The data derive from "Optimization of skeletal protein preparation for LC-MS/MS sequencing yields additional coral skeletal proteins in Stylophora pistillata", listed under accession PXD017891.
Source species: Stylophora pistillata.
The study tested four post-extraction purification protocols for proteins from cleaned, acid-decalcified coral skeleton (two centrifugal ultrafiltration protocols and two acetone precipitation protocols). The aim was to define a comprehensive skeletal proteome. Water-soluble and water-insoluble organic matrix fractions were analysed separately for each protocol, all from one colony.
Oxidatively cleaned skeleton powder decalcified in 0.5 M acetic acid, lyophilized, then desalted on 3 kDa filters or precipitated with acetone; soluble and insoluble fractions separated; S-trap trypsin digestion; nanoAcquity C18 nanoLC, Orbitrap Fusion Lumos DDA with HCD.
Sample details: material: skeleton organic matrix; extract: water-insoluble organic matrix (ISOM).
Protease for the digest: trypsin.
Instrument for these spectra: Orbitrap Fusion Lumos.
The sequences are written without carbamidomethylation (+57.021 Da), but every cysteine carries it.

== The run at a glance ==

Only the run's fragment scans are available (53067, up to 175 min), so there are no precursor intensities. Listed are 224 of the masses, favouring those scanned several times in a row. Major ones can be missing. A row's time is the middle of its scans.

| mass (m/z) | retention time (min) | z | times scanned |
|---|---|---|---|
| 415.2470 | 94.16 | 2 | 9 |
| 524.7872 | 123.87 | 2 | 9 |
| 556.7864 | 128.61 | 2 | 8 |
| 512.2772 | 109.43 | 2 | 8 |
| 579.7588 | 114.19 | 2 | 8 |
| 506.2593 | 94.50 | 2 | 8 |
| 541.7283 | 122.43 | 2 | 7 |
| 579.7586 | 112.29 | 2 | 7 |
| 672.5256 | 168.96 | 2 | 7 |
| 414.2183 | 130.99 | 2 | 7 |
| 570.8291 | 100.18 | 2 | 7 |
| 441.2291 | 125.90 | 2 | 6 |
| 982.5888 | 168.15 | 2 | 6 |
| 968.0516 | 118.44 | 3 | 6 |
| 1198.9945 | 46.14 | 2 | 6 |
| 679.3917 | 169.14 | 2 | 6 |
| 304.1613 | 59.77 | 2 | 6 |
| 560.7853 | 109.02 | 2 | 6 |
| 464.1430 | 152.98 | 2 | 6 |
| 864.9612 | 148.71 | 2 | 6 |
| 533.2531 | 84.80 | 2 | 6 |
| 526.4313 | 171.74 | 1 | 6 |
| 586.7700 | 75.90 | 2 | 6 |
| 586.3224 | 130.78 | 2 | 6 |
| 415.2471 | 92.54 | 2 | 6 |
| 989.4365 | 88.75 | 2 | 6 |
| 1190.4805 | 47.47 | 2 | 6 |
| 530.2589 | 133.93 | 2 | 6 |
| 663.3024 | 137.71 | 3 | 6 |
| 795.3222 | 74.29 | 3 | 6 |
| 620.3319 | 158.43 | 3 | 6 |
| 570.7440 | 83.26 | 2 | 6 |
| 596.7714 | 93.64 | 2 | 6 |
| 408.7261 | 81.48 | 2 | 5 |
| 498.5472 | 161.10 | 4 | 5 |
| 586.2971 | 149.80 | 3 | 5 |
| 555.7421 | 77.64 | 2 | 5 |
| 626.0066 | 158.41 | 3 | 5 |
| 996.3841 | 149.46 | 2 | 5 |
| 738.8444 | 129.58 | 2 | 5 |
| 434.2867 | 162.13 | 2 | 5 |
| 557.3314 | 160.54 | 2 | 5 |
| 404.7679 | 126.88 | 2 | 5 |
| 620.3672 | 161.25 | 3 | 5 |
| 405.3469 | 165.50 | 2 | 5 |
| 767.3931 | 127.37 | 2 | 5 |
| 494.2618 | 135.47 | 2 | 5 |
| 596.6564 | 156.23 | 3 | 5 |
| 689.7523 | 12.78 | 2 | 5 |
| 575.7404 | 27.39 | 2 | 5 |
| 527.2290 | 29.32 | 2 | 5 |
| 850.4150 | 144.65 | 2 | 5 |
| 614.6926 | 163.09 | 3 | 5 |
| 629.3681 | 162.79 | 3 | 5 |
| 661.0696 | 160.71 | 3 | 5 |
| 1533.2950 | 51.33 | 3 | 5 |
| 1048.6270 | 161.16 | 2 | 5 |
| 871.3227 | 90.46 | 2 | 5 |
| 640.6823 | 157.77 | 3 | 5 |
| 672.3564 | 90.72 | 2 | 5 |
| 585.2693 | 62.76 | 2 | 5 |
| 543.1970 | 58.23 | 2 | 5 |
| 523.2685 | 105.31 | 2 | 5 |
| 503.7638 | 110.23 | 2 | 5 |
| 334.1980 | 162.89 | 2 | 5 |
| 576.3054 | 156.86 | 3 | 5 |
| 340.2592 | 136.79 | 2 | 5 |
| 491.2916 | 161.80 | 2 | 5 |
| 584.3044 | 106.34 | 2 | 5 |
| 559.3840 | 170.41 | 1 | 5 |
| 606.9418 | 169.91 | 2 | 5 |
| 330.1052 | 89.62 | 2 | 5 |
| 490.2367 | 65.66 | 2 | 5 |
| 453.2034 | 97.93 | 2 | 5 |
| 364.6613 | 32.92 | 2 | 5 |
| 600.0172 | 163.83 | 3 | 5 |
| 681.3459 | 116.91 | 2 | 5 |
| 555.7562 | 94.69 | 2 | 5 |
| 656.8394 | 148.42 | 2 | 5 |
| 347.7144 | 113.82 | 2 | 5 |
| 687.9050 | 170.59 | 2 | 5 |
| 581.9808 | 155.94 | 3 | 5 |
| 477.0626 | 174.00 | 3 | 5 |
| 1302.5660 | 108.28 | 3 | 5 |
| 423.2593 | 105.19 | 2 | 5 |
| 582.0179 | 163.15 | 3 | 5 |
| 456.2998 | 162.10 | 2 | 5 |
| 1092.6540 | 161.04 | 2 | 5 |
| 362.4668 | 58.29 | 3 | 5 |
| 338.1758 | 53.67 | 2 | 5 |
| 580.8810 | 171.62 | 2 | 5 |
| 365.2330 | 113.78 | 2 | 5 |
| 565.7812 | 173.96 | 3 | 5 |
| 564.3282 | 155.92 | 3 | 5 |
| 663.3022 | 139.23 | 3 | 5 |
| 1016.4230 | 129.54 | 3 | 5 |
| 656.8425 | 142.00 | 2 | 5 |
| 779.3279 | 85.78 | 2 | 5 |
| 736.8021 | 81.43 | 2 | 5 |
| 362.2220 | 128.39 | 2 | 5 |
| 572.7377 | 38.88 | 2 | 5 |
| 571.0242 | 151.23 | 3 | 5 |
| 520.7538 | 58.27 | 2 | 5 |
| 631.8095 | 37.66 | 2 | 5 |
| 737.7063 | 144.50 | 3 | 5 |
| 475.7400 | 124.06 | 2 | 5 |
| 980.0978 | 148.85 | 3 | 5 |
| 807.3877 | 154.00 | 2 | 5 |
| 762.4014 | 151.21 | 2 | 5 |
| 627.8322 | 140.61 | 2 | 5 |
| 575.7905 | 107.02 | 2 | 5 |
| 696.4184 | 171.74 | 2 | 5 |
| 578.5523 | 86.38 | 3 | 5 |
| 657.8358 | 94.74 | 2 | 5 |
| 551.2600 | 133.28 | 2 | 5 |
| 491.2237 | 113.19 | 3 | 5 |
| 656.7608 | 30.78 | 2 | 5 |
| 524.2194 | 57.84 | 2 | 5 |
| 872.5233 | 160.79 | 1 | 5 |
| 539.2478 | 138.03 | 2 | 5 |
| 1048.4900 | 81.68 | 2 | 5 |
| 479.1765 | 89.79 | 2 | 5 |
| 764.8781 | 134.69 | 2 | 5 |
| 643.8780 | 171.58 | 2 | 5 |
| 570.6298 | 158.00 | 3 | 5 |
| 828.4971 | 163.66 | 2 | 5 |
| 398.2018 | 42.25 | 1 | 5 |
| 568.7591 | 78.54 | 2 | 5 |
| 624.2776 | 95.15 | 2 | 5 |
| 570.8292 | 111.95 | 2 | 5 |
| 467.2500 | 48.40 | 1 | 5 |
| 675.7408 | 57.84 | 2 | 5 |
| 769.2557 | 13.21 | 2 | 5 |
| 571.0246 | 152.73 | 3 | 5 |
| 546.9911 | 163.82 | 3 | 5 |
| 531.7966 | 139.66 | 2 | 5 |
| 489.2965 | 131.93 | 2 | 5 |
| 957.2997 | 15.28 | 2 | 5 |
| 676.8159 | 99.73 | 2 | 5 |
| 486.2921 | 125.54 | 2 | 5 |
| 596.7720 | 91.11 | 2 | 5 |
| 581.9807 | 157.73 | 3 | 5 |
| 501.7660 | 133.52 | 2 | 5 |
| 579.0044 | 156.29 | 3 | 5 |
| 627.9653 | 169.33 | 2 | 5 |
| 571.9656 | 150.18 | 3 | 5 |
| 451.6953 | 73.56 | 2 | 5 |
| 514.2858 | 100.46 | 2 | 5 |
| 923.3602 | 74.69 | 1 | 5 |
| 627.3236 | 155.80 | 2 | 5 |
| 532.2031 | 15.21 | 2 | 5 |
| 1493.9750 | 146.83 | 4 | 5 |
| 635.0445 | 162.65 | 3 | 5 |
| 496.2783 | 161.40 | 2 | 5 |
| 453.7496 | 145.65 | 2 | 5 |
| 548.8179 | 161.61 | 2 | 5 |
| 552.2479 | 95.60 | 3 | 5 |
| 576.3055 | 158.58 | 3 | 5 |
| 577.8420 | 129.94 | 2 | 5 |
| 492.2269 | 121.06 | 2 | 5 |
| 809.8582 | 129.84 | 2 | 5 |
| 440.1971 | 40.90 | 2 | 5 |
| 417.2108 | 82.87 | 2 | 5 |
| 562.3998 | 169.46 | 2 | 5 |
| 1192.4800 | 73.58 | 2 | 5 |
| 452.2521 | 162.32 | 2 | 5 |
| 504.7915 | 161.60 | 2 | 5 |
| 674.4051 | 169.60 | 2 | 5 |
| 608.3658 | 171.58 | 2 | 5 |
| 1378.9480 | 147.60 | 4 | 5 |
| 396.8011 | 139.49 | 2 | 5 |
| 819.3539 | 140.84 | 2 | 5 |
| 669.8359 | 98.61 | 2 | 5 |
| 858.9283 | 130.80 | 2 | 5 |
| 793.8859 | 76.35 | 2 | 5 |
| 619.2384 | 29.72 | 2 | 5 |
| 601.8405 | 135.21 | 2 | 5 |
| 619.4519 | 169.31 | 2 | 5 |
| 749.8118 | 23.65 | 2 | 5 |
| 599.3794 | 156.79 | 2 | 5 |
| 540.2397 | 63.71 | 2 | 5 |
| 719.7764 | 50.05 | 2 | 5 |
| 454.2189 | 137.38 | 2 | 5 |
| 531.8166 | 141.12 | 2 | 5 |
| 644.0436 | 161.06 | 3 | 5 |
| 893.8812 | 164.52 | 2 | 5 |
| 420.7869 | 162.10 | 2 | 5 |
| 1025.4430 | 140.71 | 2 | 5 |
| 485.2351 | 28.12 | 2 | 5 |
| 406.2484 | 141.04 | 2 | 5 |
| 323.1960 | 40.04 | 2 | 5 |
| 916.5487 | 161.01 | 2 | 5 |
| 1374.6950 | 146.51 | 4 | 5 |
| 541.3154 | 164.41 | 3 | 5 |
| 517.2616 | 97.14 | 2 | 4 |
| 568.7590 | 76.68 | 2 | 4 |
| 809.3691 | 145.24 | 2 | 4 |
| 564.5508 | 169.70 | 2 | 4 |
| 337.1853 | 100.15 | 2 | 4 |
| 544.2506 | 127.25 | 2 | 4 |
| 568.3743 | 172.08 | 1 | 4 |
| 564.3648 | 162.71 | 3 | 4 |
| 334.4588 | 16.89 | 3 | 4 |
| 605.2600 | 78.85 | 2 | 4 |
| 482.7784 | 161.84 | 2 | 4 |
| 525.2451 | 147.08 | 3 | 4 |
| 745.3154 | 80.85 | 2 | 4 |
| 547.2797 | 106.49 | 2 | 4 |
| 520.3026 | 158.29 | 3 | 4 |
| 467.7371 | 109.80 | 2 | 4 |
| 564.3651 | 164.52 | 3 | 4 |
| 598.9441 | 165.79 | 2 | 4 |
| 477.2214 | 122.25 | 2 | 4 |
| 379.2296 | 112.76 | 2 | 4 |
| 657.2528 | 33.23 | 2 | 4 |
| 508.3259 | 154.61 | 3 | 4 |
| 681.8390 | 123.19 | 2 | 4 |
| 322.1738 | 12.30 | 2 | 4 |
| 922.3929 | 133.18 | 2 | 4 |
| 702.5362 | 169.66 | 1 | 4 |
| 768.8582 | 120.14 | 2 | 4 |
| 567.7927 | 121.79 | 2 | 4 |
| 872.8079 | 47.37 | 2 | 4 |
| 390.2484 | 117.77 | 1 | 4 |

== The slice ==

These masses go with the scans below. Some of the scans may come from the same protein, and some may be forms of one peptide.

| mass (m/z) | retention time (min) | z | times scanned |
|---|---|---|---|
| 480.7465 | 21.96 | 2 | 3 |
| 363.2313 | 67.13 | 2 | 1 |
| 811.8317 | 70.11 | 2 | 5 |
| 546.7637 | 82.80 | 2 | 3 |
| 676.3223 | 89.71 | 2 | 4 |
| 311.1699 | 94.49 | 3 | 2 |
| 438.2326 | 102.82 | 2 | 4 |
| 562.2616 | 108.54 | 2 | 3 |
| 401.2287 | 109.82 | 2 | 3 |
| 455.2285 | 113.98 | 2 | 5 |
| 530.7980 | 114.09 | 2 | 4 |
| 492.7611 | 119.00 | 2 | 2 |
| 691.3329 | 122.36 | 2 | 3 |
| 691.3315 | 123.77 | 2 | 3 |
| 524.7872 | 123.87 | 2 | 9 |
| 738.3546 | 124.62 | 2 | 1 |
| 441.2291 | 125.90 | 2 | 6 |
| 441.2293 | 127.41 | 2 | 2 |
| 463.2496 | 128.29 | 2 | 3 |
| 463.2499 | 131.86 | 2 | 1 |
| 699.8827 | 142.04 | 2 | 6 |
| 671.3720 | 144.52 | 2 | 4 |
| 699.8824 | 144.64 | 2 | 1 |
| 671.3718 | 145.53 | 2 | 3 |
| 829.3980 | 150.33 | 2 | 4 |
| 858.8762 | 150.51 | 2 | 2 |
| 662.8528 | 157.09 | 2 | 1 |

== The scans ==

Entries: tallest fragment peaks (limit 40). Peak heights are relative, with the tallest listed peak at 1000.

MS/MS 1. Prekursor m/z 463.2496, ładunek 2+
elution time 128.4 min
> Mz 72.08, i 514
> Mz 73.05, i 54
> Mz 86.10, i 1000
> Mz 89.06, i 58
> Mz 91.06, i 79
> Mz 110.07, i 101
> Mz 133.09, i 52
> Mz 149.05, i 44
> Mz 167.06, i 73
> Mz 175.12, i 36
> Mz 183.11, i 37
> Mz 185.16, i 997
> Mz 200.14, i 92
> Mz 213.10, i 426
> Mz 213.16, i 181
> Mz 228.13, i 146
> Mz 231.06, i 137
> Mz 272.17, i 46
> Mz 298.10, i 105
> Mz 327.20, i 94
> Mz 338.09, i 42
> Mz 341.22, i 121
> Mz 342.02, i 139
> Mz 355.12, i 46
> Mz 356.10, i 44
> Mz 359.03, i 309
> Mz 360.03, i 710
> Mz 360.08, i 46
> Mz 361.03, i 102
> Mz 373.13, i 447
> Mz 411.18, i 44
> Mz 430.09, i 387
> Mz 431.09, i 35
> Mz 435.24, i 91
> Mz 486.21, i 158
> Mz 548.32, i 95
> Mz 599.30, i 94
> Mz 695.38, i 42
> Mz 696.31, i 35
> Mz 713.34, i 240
Putative IDs:
- VINLICHG, 0.99
From: Matrilin-3 (MATN3, A0A2B4SV97)
Marked peaks:
imm V 72.08
imm L/I 86.10
imm H 110.07
a2 185.16
int(IN-CO) 200.14
y2 213.10
b2 213.16
int(IN) 228.13
int(CH) 298.10
b3 327.20
int(INL) 341.22
y3-H2O 355.12
y3 373.13
y4 486.21
y5 599.30
y6-NH3 696.31
y6 713.34

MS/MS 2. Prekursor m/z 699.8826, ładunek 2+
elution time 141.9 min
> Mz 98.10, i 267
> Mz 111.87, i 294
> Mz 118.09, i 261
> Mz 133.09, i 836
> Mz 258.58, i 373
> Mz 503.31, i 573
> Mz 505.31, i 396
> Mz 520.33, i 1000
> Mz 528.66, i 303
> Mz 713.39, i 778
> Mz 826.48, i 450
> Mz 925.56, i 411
Putative IDs:
- GTDSLVLPAQELR, 0.90
From: Matrilin-3 (MATN3, A0A2B4SV97)
Marked peaks:
y6 713.39
y7 826.48
y8 925.56

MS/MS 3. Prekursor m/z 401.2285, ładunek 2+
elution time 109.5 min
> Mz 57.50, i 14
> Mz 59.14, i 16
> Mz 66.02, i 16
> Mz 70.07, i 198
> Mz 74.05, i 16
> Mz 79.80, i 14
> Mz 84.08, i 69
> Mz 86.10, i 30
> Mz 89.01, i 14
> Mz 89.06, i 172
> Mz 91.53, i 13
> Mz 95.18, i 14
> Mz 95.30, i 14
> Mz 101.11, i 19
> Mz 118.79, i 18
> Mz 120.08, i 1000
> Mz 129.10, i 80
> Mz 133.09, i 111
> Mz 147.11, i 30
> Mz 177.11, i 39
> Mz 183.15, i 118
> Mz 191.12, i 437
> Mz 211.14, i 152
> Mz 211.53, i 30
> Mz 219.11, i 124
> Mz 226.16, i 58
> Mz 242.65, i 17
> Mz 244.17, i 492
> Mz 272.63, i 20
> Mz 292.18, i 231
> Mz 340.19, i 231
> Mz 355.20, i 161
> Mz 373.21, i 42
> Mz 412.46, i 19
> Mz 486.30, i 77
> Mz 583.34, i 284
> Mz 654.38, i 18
Putative IDs:
- FAPLEPK, 0.99
From: Hemicentin-1 (HMCN1, A0A2B4SKM3)
Marked peaks:
imm P 70.07
imm K-NH3 84.08
imm L/I 86.10
imm K 101.11
imm F 120.08
y1-H2O 129.10
y1 147.11
int(PL-CO) 183.15
a2 191.12
int(PL) 211.14
b2 219.11
y2-H2O 226.16
y2 244.17
y5^2 292.18
int(PLE) 340.19
y3-H2O 355.20
y3 373.21
y4 486.30
y5 583.34
y6 654.38

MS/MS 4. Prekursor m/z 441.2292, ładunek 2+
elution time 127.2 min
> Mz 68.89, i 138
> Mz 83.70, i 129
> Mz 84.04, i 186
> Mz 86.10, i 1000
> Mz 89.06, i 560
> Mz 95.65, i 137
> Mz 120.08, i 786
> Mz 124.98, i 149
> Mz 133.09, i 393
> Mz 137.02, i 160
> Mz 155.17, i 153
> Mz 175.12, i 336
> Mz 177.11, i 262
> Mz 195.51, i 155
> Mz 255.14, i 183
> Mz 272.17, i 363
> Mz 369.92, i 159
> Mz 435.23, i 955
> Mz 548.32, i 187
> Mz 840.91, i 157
Putative IDs:
- EGFIYPR, 0.98
From: Galaxin-like repeats domain-containing protein (AWC38_SpisGene11963, A0A2B4S4I5)
Marked peaks:
imm E-H2O 84.04
imm L/I 86.10
imm F 120.08
y1 175.12
y2-NH3 255.14
y2 272.17
y3 435.23
y4 548.32

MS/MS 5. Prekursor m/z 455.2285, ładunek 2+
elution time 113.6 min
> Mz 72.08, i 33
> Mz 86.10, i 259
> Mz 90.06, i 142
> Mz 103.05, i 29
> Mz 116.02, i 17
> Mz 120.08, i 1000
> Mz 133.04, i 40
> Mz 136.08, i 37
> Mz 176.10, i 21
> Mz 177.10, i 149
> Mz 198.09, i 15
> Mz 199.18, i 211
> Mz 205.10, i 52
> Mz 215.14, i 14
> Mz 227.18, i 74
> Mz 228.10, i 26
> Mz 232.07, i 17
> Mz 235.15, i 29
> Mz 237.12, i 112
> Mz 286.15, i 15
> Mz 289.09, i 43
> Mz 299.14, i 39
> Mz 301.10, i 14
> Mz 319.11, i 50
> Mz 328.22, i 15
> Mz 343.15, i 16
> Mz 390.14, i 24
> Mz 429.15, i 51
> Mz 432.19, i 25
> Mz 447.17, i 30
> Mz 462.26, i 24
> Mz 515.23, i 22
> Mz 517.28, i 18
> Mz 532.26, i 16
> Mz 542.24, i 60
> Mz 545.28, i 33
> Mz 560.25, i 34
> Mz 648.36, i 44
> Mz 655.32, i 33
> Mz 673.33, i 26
Putative IDs:
- LITGCAGFA, 0.98
From: Galaxin-like repeats domain-containing protein (AWC38_SpisGene11963, A0A2B4S4I5)
Marked peaks:
imm L/I 86.10
y1 90.06
imm F 120.08
imm C(cam) 133.04
int(GF-CO) 177.10
a2 199.18
int(GF) 205.10
int(IT) 215.14
b2 227.18
int(CA) 232.07
y2 237.12
int(GCA) 289.09
int(TGC-H2O) 301.10
int(TGC) 319.11
b3 328.22
int(ITGC) 432.19
a5 517.28
b5 545.28
b7-H2O 655.32
b7 673.33

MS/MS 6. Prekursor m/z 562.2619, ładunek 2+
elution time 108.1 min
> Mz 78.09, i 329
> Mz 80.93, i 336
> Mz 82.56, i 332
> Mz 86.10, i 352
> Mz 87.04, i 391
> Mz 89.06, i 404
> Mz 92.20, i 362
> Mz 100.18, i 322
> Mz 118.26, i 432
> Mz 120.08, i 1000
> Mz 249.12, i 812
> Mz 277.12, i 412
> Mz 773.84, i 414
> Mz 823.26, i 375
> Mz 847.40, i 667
Putative IDs:
- FEACVVEGGR, 0.60
From: Deleted in malignant brain tumors 1 protein (DMBT1, A0A2B4RLK6), if the peptide is right
Marked peaks:
imm F 120.08
a2 249.12
b2 277.12
y8 847.40

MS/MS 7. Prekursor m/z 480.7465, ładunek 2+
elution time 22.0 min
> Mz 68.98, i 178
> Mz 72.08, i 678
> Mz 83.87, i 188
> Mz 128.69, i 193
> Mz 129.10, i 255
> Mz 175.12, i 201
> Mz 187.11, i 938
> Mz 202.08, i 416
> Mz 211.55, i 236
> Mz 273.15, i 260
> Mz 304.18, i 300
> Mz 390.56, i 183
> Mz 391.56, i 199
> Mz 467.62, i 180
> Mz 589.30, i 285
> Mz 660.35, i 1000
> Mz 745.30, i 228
Putative IDs:
- SGGVAGTQQR, 0.90
From: Hemicentin-1 (HMCN1, A0A2B4SKM3)
Marked peaks:
imm V 72.08
y1 175.12
b3 202.08
y5 589.30
y6 660.35

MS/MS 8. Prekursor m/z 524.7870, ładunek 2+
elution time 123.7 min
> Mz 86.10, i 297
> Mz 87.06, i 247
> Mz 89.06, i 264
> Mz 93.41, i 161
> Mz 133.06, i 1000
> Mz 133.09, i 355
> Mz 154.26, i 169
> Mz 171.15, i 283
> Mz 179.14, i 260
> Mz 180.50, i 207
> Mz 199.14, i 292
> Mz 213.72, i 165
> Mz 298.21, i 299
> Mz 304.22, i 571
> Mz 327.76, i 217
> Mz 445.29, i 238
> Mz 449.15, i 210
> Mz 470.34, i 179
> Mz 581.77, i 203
Putative IDs:
- VVVFVTDGVN, 0.75
From: Matrilin-3 (MATN3, A0A2B4SV97), if the peptide is right
Marked peaks:
imm N 87.06
y1 133.06
a2 171.15
b2 199.14
b3 298.21
b4 445.29

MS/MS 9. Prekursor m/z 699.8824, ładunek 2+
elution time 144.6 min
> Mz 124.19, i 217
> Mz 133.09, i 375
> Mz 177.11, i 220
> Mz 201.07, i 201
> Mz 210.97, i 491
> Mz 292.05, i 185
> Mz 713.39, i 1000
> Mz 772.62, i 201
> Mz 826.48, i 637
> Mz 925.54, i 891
The same precursor as scan 2, but 3 min later. Recurring here: that scan's y6, y7 and y8.
Putative IDs:
- GTDSLVLPAQELR, 0.90
From: Matrilin-3 (MATN3, A0A2B4SV97)
Marked peaks:
y6 713.39
y7 826.48
y8 925.54

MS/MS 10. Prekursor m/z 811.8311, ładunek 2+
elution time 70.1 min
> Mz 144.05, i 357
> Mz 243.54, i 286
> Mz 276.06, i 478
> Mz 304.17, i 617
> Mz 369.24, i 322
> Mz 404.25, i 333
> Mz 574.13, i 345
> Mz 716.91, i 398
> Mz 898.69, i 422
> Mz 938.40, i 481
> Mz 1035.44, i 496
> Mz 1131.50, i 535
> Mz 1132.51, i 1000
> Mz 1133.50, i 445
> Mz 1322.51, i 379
Putative IDs:
- DCTNPPPSN(+0.98)GGAFCK, 0.75
From: Hemicentin-1 (HMCN1, A0A2B4SKM3), if the peptide is right
Marked peaks:
b2 276.06
y9 938.40
y10 1035.44
y11 1132.51

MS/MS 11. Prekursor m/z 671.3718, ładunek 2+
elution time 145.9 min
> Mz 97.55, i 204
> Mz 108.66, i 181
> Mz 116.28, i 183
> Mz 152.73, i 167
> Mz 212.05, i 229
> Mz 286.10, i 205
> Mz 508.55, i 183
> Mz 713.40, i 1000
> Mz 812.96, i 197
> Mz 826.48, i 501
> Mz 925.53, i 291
Relative to scan 9, the neutral mass is about 57.02 Da lighter. The peaks in common include that scan's y6, y7 and y8.
Putative IDs:
- TDSLVLPAQELR, 0.90
From: Matrilin-3 (MATN3, A0A2B4SV97)
Marked peaks:
b3-H2O 286.10
y6 713.40
y7 826.48
y8 925.53

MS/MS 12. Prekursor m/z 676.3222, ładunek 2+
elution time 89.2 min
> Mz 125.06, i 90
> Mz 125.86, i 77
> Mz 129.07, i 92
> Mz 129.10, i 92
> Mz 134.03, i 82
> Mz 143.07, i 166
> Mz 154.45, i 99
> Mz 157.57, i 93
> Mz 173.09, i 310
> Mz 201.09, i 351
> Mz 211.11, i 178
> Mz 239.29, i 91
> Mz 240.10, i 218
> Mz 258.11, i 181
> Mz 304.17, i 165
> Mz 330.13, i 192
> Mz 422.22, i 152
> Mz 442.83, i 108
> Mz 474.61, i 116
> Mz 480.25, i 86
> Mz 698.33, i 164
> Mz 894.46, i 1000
Putative IDs:
- AEEQPVFETSSK, 0.90
From: Apolipophorin (2, A0A2B4RUI0)
Marked peaks:
y1-H2O 129.10
a2 173.09
b2 201.09
int(EQ-H2O) 240.10
int(EQ) 258.11
b3 330.13
y4 422.22
y6 698.33
y8 894.46

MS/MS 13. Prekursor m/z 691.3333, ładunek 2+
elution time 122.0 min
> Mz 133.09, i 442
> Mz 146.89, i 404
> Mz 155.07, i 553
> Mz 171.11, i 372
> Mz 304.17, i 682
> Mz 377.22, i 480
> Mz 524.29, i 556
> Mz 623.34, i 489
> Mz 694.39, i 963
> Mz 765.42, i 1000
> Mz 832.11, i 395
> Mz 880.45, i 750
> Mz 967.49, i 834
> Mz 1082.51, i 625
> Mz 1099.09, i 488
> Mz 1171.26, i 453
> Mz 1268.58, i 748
Putative IDs:
- LGEDSDAAVFTTR, 0.99
From: Hephaestin (HEPH, A0A2B4SD74)
Marked peaks:
b2 171.11
y3 377.22
y4 524.29
y5 623.34
y6 694.39
y7 765.42
y8 880.45
y9 967.49
y10 1082.51
y12 1268.58

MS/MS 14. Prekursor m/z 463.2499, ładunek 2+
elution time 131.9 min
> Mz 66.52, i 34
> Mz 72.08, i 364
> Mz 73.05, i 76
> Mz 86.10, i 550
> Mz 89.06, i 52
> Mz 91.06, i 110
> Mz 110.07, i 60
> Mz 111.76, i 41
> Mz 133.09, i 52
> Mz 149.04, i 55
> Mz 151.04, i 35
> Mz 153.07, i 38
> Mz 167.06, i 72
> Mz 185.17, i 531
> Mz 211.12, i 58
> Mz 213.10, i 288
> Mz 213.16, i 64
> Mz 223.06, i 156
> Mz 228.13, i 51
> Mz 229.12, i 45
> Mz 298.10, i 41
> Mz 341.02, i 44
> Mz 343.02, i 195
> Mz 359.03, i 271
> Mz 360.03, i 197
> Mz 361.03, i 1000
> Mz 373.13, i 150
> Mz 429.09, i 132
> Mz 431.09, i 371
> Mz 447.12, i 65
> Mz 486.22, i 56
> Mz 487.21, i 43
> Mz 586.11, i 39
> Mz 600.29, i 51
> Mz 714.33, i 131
The same precursor as scan 1, but 3 min later. Shared peaks include that scan's b2, y2, y3 and y4.
Putative IDs:
- VINLICHG, 0.98
From: Matrilin-3 (MATN3, A0A2B4SV97)
Marked peaks:
imm V 72.08
imm L/I 86.10
imm H 110.07
a2 185.17
y2 213.10
b2 213.16
y3 373.13
y4 486.22

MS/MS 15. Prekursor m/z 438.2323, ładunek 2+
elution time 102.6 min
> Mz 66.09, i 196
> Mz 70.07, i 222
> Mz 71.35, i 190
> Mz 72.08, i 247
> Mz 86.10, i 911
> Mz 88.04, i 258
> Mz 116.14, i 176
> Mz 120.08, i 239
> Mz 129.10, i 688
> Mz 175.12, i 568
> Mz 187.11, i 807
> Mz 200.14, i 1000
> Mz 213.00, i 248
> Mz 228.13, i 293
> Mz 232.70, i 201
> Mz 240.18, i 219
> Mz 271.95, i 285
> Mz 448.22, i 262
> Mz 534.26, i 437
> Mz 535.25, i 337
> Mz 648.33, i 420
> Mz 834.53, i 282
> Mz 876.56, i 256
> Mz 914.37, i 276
Putative IDs:
- NLLSSAN(+0.98)R, 0.98
From: Matrilin-3 (MATN3, A0A2B4SV97)
Marked peaks:
imm L/I 86.10
y1 175.12
a2 200.14
b2 228.13
y4 448.22
y5 535.25
y6 648.33

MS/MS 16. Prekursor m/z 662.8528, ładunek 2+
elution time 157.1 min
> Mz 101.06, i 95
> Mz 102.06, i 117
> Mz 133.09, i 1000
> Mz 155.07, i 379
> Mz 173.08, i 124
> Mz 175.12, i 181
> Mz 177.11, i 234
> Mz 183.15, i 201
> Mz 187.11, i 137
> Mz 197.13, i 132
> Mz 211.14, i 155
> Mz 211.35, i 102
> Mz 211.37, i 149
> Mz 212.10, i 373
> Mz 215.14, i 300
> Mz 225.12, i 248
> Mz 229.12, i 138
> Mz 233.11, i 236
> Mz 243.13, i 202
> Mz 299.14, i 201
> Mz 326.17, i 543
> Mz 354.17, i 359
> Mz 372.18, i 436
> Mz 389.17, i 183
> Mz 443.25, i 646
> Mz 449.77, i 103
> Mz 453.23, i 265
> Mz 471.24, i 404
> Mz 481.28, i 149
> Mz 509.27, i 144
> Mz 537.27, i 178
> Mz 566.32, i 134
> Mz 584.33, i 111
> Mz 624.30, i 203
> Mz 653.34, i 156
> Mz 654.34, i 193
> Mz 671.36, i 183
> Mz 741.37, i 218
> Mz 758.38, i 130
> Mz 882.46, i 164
Putative IDs:
- ELEVISPNPLDV, 0.99
From: Hemicentin-1 (HMCN1, A0A2B4SKM3)
Marked peaks:
a1 102.06
int(PL-CO) 183.15
int(PL) 211.14
int(PN) 212.10
a2 215.14
b2-H2O 225.12
int(EV) 229.12
y2 233.11
b2 243.13
int(SPN) 299.14
int(PLD) 326.17
b3-H2O 354.17
b3 372.18
y4 443.25
b4-H2O 453.23
b4 471.24
int(PNPLD) 537.27
b5-H2O 566.32
b5 584.33
b6-H2O 653.34
y6 654.34
b6 671.36
y7 741.37
b8 882.46

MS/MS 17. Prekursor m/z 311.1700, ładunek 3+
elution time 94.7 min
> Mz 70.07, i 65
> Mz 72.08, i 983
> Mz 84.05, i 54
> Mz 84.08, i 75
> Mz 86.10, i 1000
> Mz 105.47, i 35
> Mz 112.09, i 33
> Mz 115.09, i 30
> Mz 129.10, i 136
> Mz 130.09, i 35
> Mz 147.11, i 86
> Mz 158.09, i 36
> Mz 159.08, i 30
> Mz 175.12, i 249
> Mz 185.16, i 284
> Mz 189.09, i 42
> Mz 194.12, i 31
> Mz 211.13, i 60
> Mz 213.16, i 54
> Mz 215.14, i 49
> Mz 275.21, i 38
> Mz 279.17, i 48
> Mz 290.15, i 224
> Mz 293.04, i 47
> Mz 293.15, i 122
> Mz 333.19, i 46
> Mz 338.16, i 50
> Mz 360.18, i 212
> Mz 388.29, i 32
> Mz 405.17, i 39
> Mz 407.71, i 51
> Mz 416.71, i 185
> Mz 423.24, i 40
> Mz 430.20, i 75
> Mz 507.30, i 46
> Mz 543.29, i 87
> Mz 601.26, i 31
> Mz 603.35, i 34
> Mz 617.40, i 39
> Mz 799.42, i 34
Putative IDs:
- VLTGRN(+0.98)DR, 0.99
From: Matrilin-3 (MATN3, A0A2B4SV97)
Marked peaks:
imm V 72.08
imm L/I 86.10
imm R-NH3 112.09
y1-NH3 158.09
int(TG) 159.08
y1 175.12
a2 185.16
b2 213.16
int(LT) 215.14
y2 290.15
y6^2 360.18
y3 405.17
y7-H2O^2 407.71
y7^2 416.71
int(TGRN(+0.98)) 430.20
y5-NH3 601.26

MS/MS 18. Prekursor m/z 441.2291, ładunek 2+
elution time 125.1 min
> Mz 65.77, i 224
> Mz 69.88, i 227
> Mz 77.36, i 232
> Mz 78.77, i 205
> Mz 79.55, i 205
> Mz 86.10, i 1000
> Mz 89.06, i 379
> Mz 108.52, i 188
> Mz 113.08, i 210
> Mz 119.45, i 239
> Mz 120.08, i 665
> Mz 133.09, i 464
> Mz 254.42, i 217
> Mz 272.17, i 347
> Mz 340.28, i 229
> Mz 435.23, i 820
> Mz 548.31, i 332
The same precursor as scan 4, but 2 min earlier. Recurring here: that scan's y2, y3 and y4.
Putative IDs:
- EGFIYPR, 0.90
From: Galaxin-like repeats domain-containing protein (AWC38_SpisGene11963, A0A2B4S4I5)
Marked peaks:
imm L/I 86.10
imm F 120.08
y2 272.17
y3 435.23
y4 548.31

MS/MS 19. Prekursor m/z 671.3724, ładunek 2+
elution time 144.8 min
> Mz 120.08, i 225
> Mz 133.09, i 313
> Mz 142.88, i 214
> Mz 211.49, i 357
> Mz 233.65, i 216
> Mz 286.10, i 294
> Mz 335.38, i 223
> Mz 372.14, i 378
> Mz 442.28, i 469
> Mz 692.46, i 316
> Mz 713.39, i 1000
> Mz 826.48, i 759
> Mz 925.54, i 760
The same precursor as scan 11. The peaks in common include that scan's y6, y7 and y8.
Putative IDs:
- TDSLVLPAQELR, 0.90
From: Matrilin-3 (MATN3, A0A2B4SV97)
Marked peaks:
b3-H2O 286.10
y6 713.39
y7 826.48
y8 925.54

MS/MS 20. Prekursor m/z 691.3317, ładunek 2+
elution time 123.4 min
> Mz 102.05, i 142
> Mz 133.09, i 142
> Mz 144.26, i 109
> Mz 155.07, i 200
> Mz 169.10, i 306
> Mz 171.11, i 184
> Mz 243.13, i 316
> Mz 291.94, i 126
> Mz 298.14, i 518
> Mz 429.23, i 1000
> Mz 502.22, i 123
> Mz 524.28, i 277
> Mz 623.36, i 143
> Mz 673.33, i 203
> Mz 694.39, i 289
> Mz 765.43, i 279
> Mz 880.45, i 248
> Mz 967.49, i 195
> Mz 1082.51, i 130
The same precursor as scan 13. The peaks in common include scan 13's b2, y4, y5, y6, y7, y8, y9 and y10.
Putative IDs:
- LGEDSDAAVFTTR, 0.99
From: Hephaestin (HEPH, A0A2B4SD74)
Marked peaks:
imm E 102.05
b2 171.11
b5 502.22
y4 524.28
y5 623.36
y6 694.39
y7 765.43
y8 880.45
y9 967.49
y10 1082.51

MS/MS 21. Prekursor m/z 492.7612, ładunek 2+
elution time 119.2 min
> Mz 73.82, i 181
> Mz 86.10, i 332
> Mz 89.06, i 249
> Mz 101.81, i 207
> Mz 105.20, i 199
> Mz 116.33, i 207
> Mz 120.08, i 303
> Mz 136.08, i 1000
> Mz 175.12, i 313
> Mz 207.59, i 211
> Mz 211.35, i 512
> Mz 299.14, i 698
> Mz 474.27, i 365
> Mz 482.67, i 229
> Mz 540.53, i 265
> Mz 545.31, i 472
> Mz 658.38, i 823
Putative IDs:
- YYIAAVER, 0.99
From: Hephaestin (HEPH, A0A2B4SD74)
Marked peaks:
imm L/I 86.10
imm Y 136.08
y1 175.12
a2 299.14
y4 474.27
y5 545.31
y6 658.38

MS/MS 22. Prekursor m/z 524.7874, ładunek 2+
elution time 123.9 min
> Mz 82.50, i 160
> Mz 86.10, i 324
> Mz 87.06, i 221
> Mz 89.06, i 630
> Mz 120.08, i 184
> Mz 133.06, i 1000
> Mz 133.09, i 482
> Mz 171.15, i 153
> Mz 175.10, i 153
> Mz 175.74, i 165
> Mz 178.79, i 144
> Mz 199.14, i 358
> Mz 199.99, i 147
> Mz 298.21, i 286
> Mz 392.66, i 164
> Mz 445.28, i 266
Putative IDs:
- VVVFVTDGVN, 0.85
From: Matrilin-3 (MATN3, A0A2B4SV97)
Marked peaks:
imm N 87.06
imm F 120.08
y1 133.06
a2 171.15
b2 199.14
b3 298.21
b4 445.28

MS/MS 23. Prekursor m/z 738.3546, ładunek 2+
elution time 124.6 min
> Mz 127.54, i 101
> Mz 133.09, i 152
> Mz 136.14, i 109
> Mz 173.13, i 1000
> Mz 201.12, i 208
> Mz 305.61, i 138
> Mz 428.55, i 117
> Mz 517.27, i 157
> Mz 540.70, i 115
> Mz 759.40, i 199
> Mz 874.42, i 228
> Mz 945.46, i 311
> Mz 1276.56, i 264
Putative IDs:
- SIDNTADLENLDR, 0.90
From: Apolipophorin (2, A0A2B4RUI0)
Marked peaks:
a2 173.13
b2 201.12
y4 517.27
y6 759.40
y7 874.42
y8 945.46

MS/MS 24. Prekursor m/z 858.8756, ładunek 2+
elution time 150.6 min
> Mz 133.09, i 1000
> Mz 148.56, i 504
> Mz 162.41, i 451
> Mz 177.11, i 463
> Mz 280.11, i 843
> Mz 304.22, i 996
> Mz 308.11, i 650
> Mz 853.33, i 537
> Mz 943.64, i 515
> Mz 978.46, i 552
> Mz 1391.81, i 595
Putative IDs:
- CFSEVDPVDFAAACK isolated at M+1, 0.60
From: Apolipophorin (2, A0A2B4RUI0), if the peptide is right
Marked peaks:
a2 280.11
b2 308.11
y9 978.46

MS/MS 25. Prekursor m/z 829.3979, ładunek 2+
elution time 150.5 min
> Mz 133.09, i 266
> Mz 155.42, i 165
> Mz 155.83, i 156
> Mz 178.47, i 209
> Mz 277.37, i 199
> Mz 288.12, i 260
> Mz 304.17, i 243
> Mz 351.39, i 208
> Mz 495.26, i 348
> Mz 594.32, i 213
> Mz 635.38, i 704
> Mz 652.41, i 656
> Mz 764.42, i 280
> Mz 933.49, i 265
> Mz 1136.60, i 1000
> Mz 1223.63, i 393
Putative IDs:
- TEGM(+15.99)SPQFGLVGFSGK, 0.90
From: Apolipophorin (2, A0A2B4RUI0)
Marked peaks:
b3 288.12
y5 495.26
y6 594.32
y8 764.42
y11 1136.60
y12 1223.63

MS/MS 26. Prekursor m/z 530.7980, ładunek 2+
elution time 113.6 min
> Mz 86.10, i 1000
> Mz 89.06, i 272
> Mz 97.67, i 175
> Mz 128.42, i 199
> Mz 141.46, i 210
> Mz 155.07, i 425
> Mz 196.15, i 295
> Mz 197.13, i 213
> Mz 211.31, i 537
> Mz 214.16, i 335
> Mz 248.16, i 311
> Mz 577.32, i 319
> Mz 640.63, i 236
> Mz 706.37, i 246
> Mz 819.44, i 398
Putative IDs:
- QILESEITK, 0.99
From: Apolipophorin (2, A0A2B4RUI0)
Marked peaks:
imm L/I 86.10
a2 214.16
y2 248.16
y5 577.32
y6 706.37
y7 819.44

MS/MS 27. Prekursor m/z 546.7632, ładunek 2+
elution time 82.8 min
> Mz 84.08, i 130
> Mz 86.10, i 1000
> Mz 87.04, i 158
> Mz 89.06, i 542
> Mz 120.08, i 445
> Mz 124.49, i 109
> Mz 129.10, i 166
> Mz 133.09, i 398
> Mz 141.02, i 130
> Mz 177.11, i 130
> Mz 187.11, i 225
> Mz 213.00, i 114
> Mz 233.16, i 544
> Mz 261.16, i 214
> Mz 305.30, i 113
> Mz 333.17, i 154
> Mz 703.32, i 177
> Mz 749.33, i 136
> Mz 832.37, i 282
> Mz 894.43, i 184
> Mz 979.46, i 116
Putative IDs:
- IFEASPN(+0.98)GEK, 0.75
From: Apolipophorin (2, A0A2B4RUI0), if the peptide is right
Marked peaks:
imm K-NH3 84.08
imm L/I 86.10
imm F 120.08
y1-H2O 129.10
a2 233.16
b2 261.16
y3 333.17
y7 703.32
y8 832.37
y9 979.46

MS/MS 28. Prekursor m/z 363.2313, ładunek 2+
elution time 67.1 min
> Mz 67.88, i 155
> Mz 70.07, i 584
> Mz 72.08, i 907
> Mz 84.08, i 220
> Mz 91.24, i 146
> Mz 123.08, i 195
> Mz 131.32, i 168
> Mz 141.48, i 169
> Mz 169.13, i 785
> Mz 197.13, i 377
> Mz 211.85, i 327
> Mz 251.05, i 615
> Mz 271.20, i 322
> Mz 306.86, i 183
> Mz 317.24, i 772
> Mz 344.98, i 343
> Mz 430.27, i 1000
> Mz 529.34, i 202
Putative IDs:
- VPVPSVK, 0.80
From: Spondin-1 (Spon1, A0A2B4R1E7), if the peptide is right
Marked peaks:
imm P 70.07
imm V 72.08
imm K-NH3 84.08
a2 169.13
b2 197.13
y4 430.27
y5 529.34

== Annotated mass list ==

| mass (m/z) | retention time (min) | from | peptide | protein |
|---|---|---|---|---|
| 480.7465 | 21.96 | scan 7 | SGGVAGTQQR | HMCN1 |
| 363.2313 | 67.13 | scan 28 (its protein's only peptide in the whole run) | VPVPSVK (uncertain) | Spon1, if the peptide is right (rests on one peptide) |
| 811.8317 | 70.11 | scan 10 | DCTNPPPSN(+0.98)GGAFCK (uncertain) | HMCN1, if the peptide is right |
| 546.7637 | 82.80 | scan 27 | IFEASPN(+0.98)GEK (uncertain) | Apolipophorin (A0A2B4RUI0), if the peptide is right |
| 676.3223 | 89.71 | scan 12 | AEEQPVFETSSK | Apolipophorin (A0A2B4RUI0) |
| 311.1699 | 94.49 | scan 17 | VLTGRN(+0.98)DR | MATN3 |
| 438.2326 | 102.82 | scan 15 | NLLSSAN(+0.98)R | MATN3 |
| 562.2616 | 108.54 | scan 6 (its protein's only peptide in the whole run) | FEACVVEGGR (uncertain) | DMBT1, if the peptide is right (rests on one peptide) |
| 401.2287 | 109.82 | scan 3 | FAPLEPK | HMCN1 |
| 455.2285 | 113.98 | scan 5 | LITGCAGFA | Galaxin-like repeats domain-containing protein (A0A2B4S4I5) |
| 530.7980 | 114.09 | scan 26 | QILESEITK | Apolipophorin (A0A2B4RUI0) |
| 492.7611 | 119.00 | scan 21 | YYIAAVER | HEPH |
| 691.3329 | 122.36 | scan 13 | LGEDSDAAVFTTR | HEPH |
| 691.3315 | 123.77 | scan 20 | LGEDSDAAVFTTR | HEPH |
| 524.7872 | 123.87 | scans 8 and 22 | VVVFVTDGVN | MATN3 |
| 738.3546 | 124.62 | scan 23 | SIDNTADLENLDR | Apolipophorin (A0A2B4RUI0) |
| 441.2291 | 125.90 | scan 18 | EGFIYPR | Galaxin-like repeats domain-containing protein (A0A2B4S4I5) |
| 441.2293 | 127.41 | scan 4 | EGFIYPR | Galaxin-like repeats domain-containing protein (A0A2B4S4I5) |
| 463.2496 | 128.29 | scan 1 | VINLICHG | MATN3 |
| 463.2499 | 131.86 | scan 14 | VINLICHG | MATN3 |
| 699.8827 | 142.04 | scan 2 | GTDSLVLPAQELR | MATN3 |
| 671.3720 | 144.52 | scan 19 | TDSLVLPAQELR | MATN3 |
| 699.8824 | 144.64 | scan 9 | GTDSLVLPAQELR | MATN3 |
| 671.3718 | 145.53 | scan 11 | TDSLVLPAQELR | MATN3 |
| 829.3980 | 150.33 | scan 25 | TEGM(+15.99)SPQFGLVGFSGK | Apolipophorin (A0A2B4RUI0) |
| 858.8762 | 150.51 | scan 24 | CFSEVDPVDFAAACK isolated at M+1 (uncertain) | Apolipophorin (A0A2B4RUI0), if the peptide is right |
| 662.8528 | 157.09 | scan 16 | ELEVISPNPLDV | HMCN1 |

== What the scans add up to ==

- Scans 1, 2, 9, 11, 14, 15, 17, 19 and 22: 6 peptides of Matrilin-3 (MATN3, A0A2B4SV97). These scans cover residues 123-130, 136-145, 148-160, 187-194 and 266-273 of its 273 residues. Scan 8 may belong here too.
- Scans 3, 7 and 16: 3 peptides of Hemicentin-1 (HMCN1, A0A2B4SKM3). These scans cover residues 148-154, 604-615 and 1025-1034 of its 1532 residues. Scan 10 may belong here too.
- Scans 4, 5 and 18: 2 peptides of Galaxin-like repeats domain-containing protein (AWC38_SpisGene11963, A0A2B4S4I5). These scans cover residues 242-248 and 277-285 of its 285 residues.
- Scans 12, 23, 25 and 26: 4 peptides of Apolipophorin (2, A0A2B4RUI0). These scans cover residues 180-188, 299-310, 743-755 and 2746-2761 of its 2976 residues. Scans 24 and 27 may belong here too.
- Scans 13, 20 and 21: 2 peptides of Hephaestin (HEPH, A0A2B4SD74). These scans cover residues 32-39 and 56-68 of its 867 residues.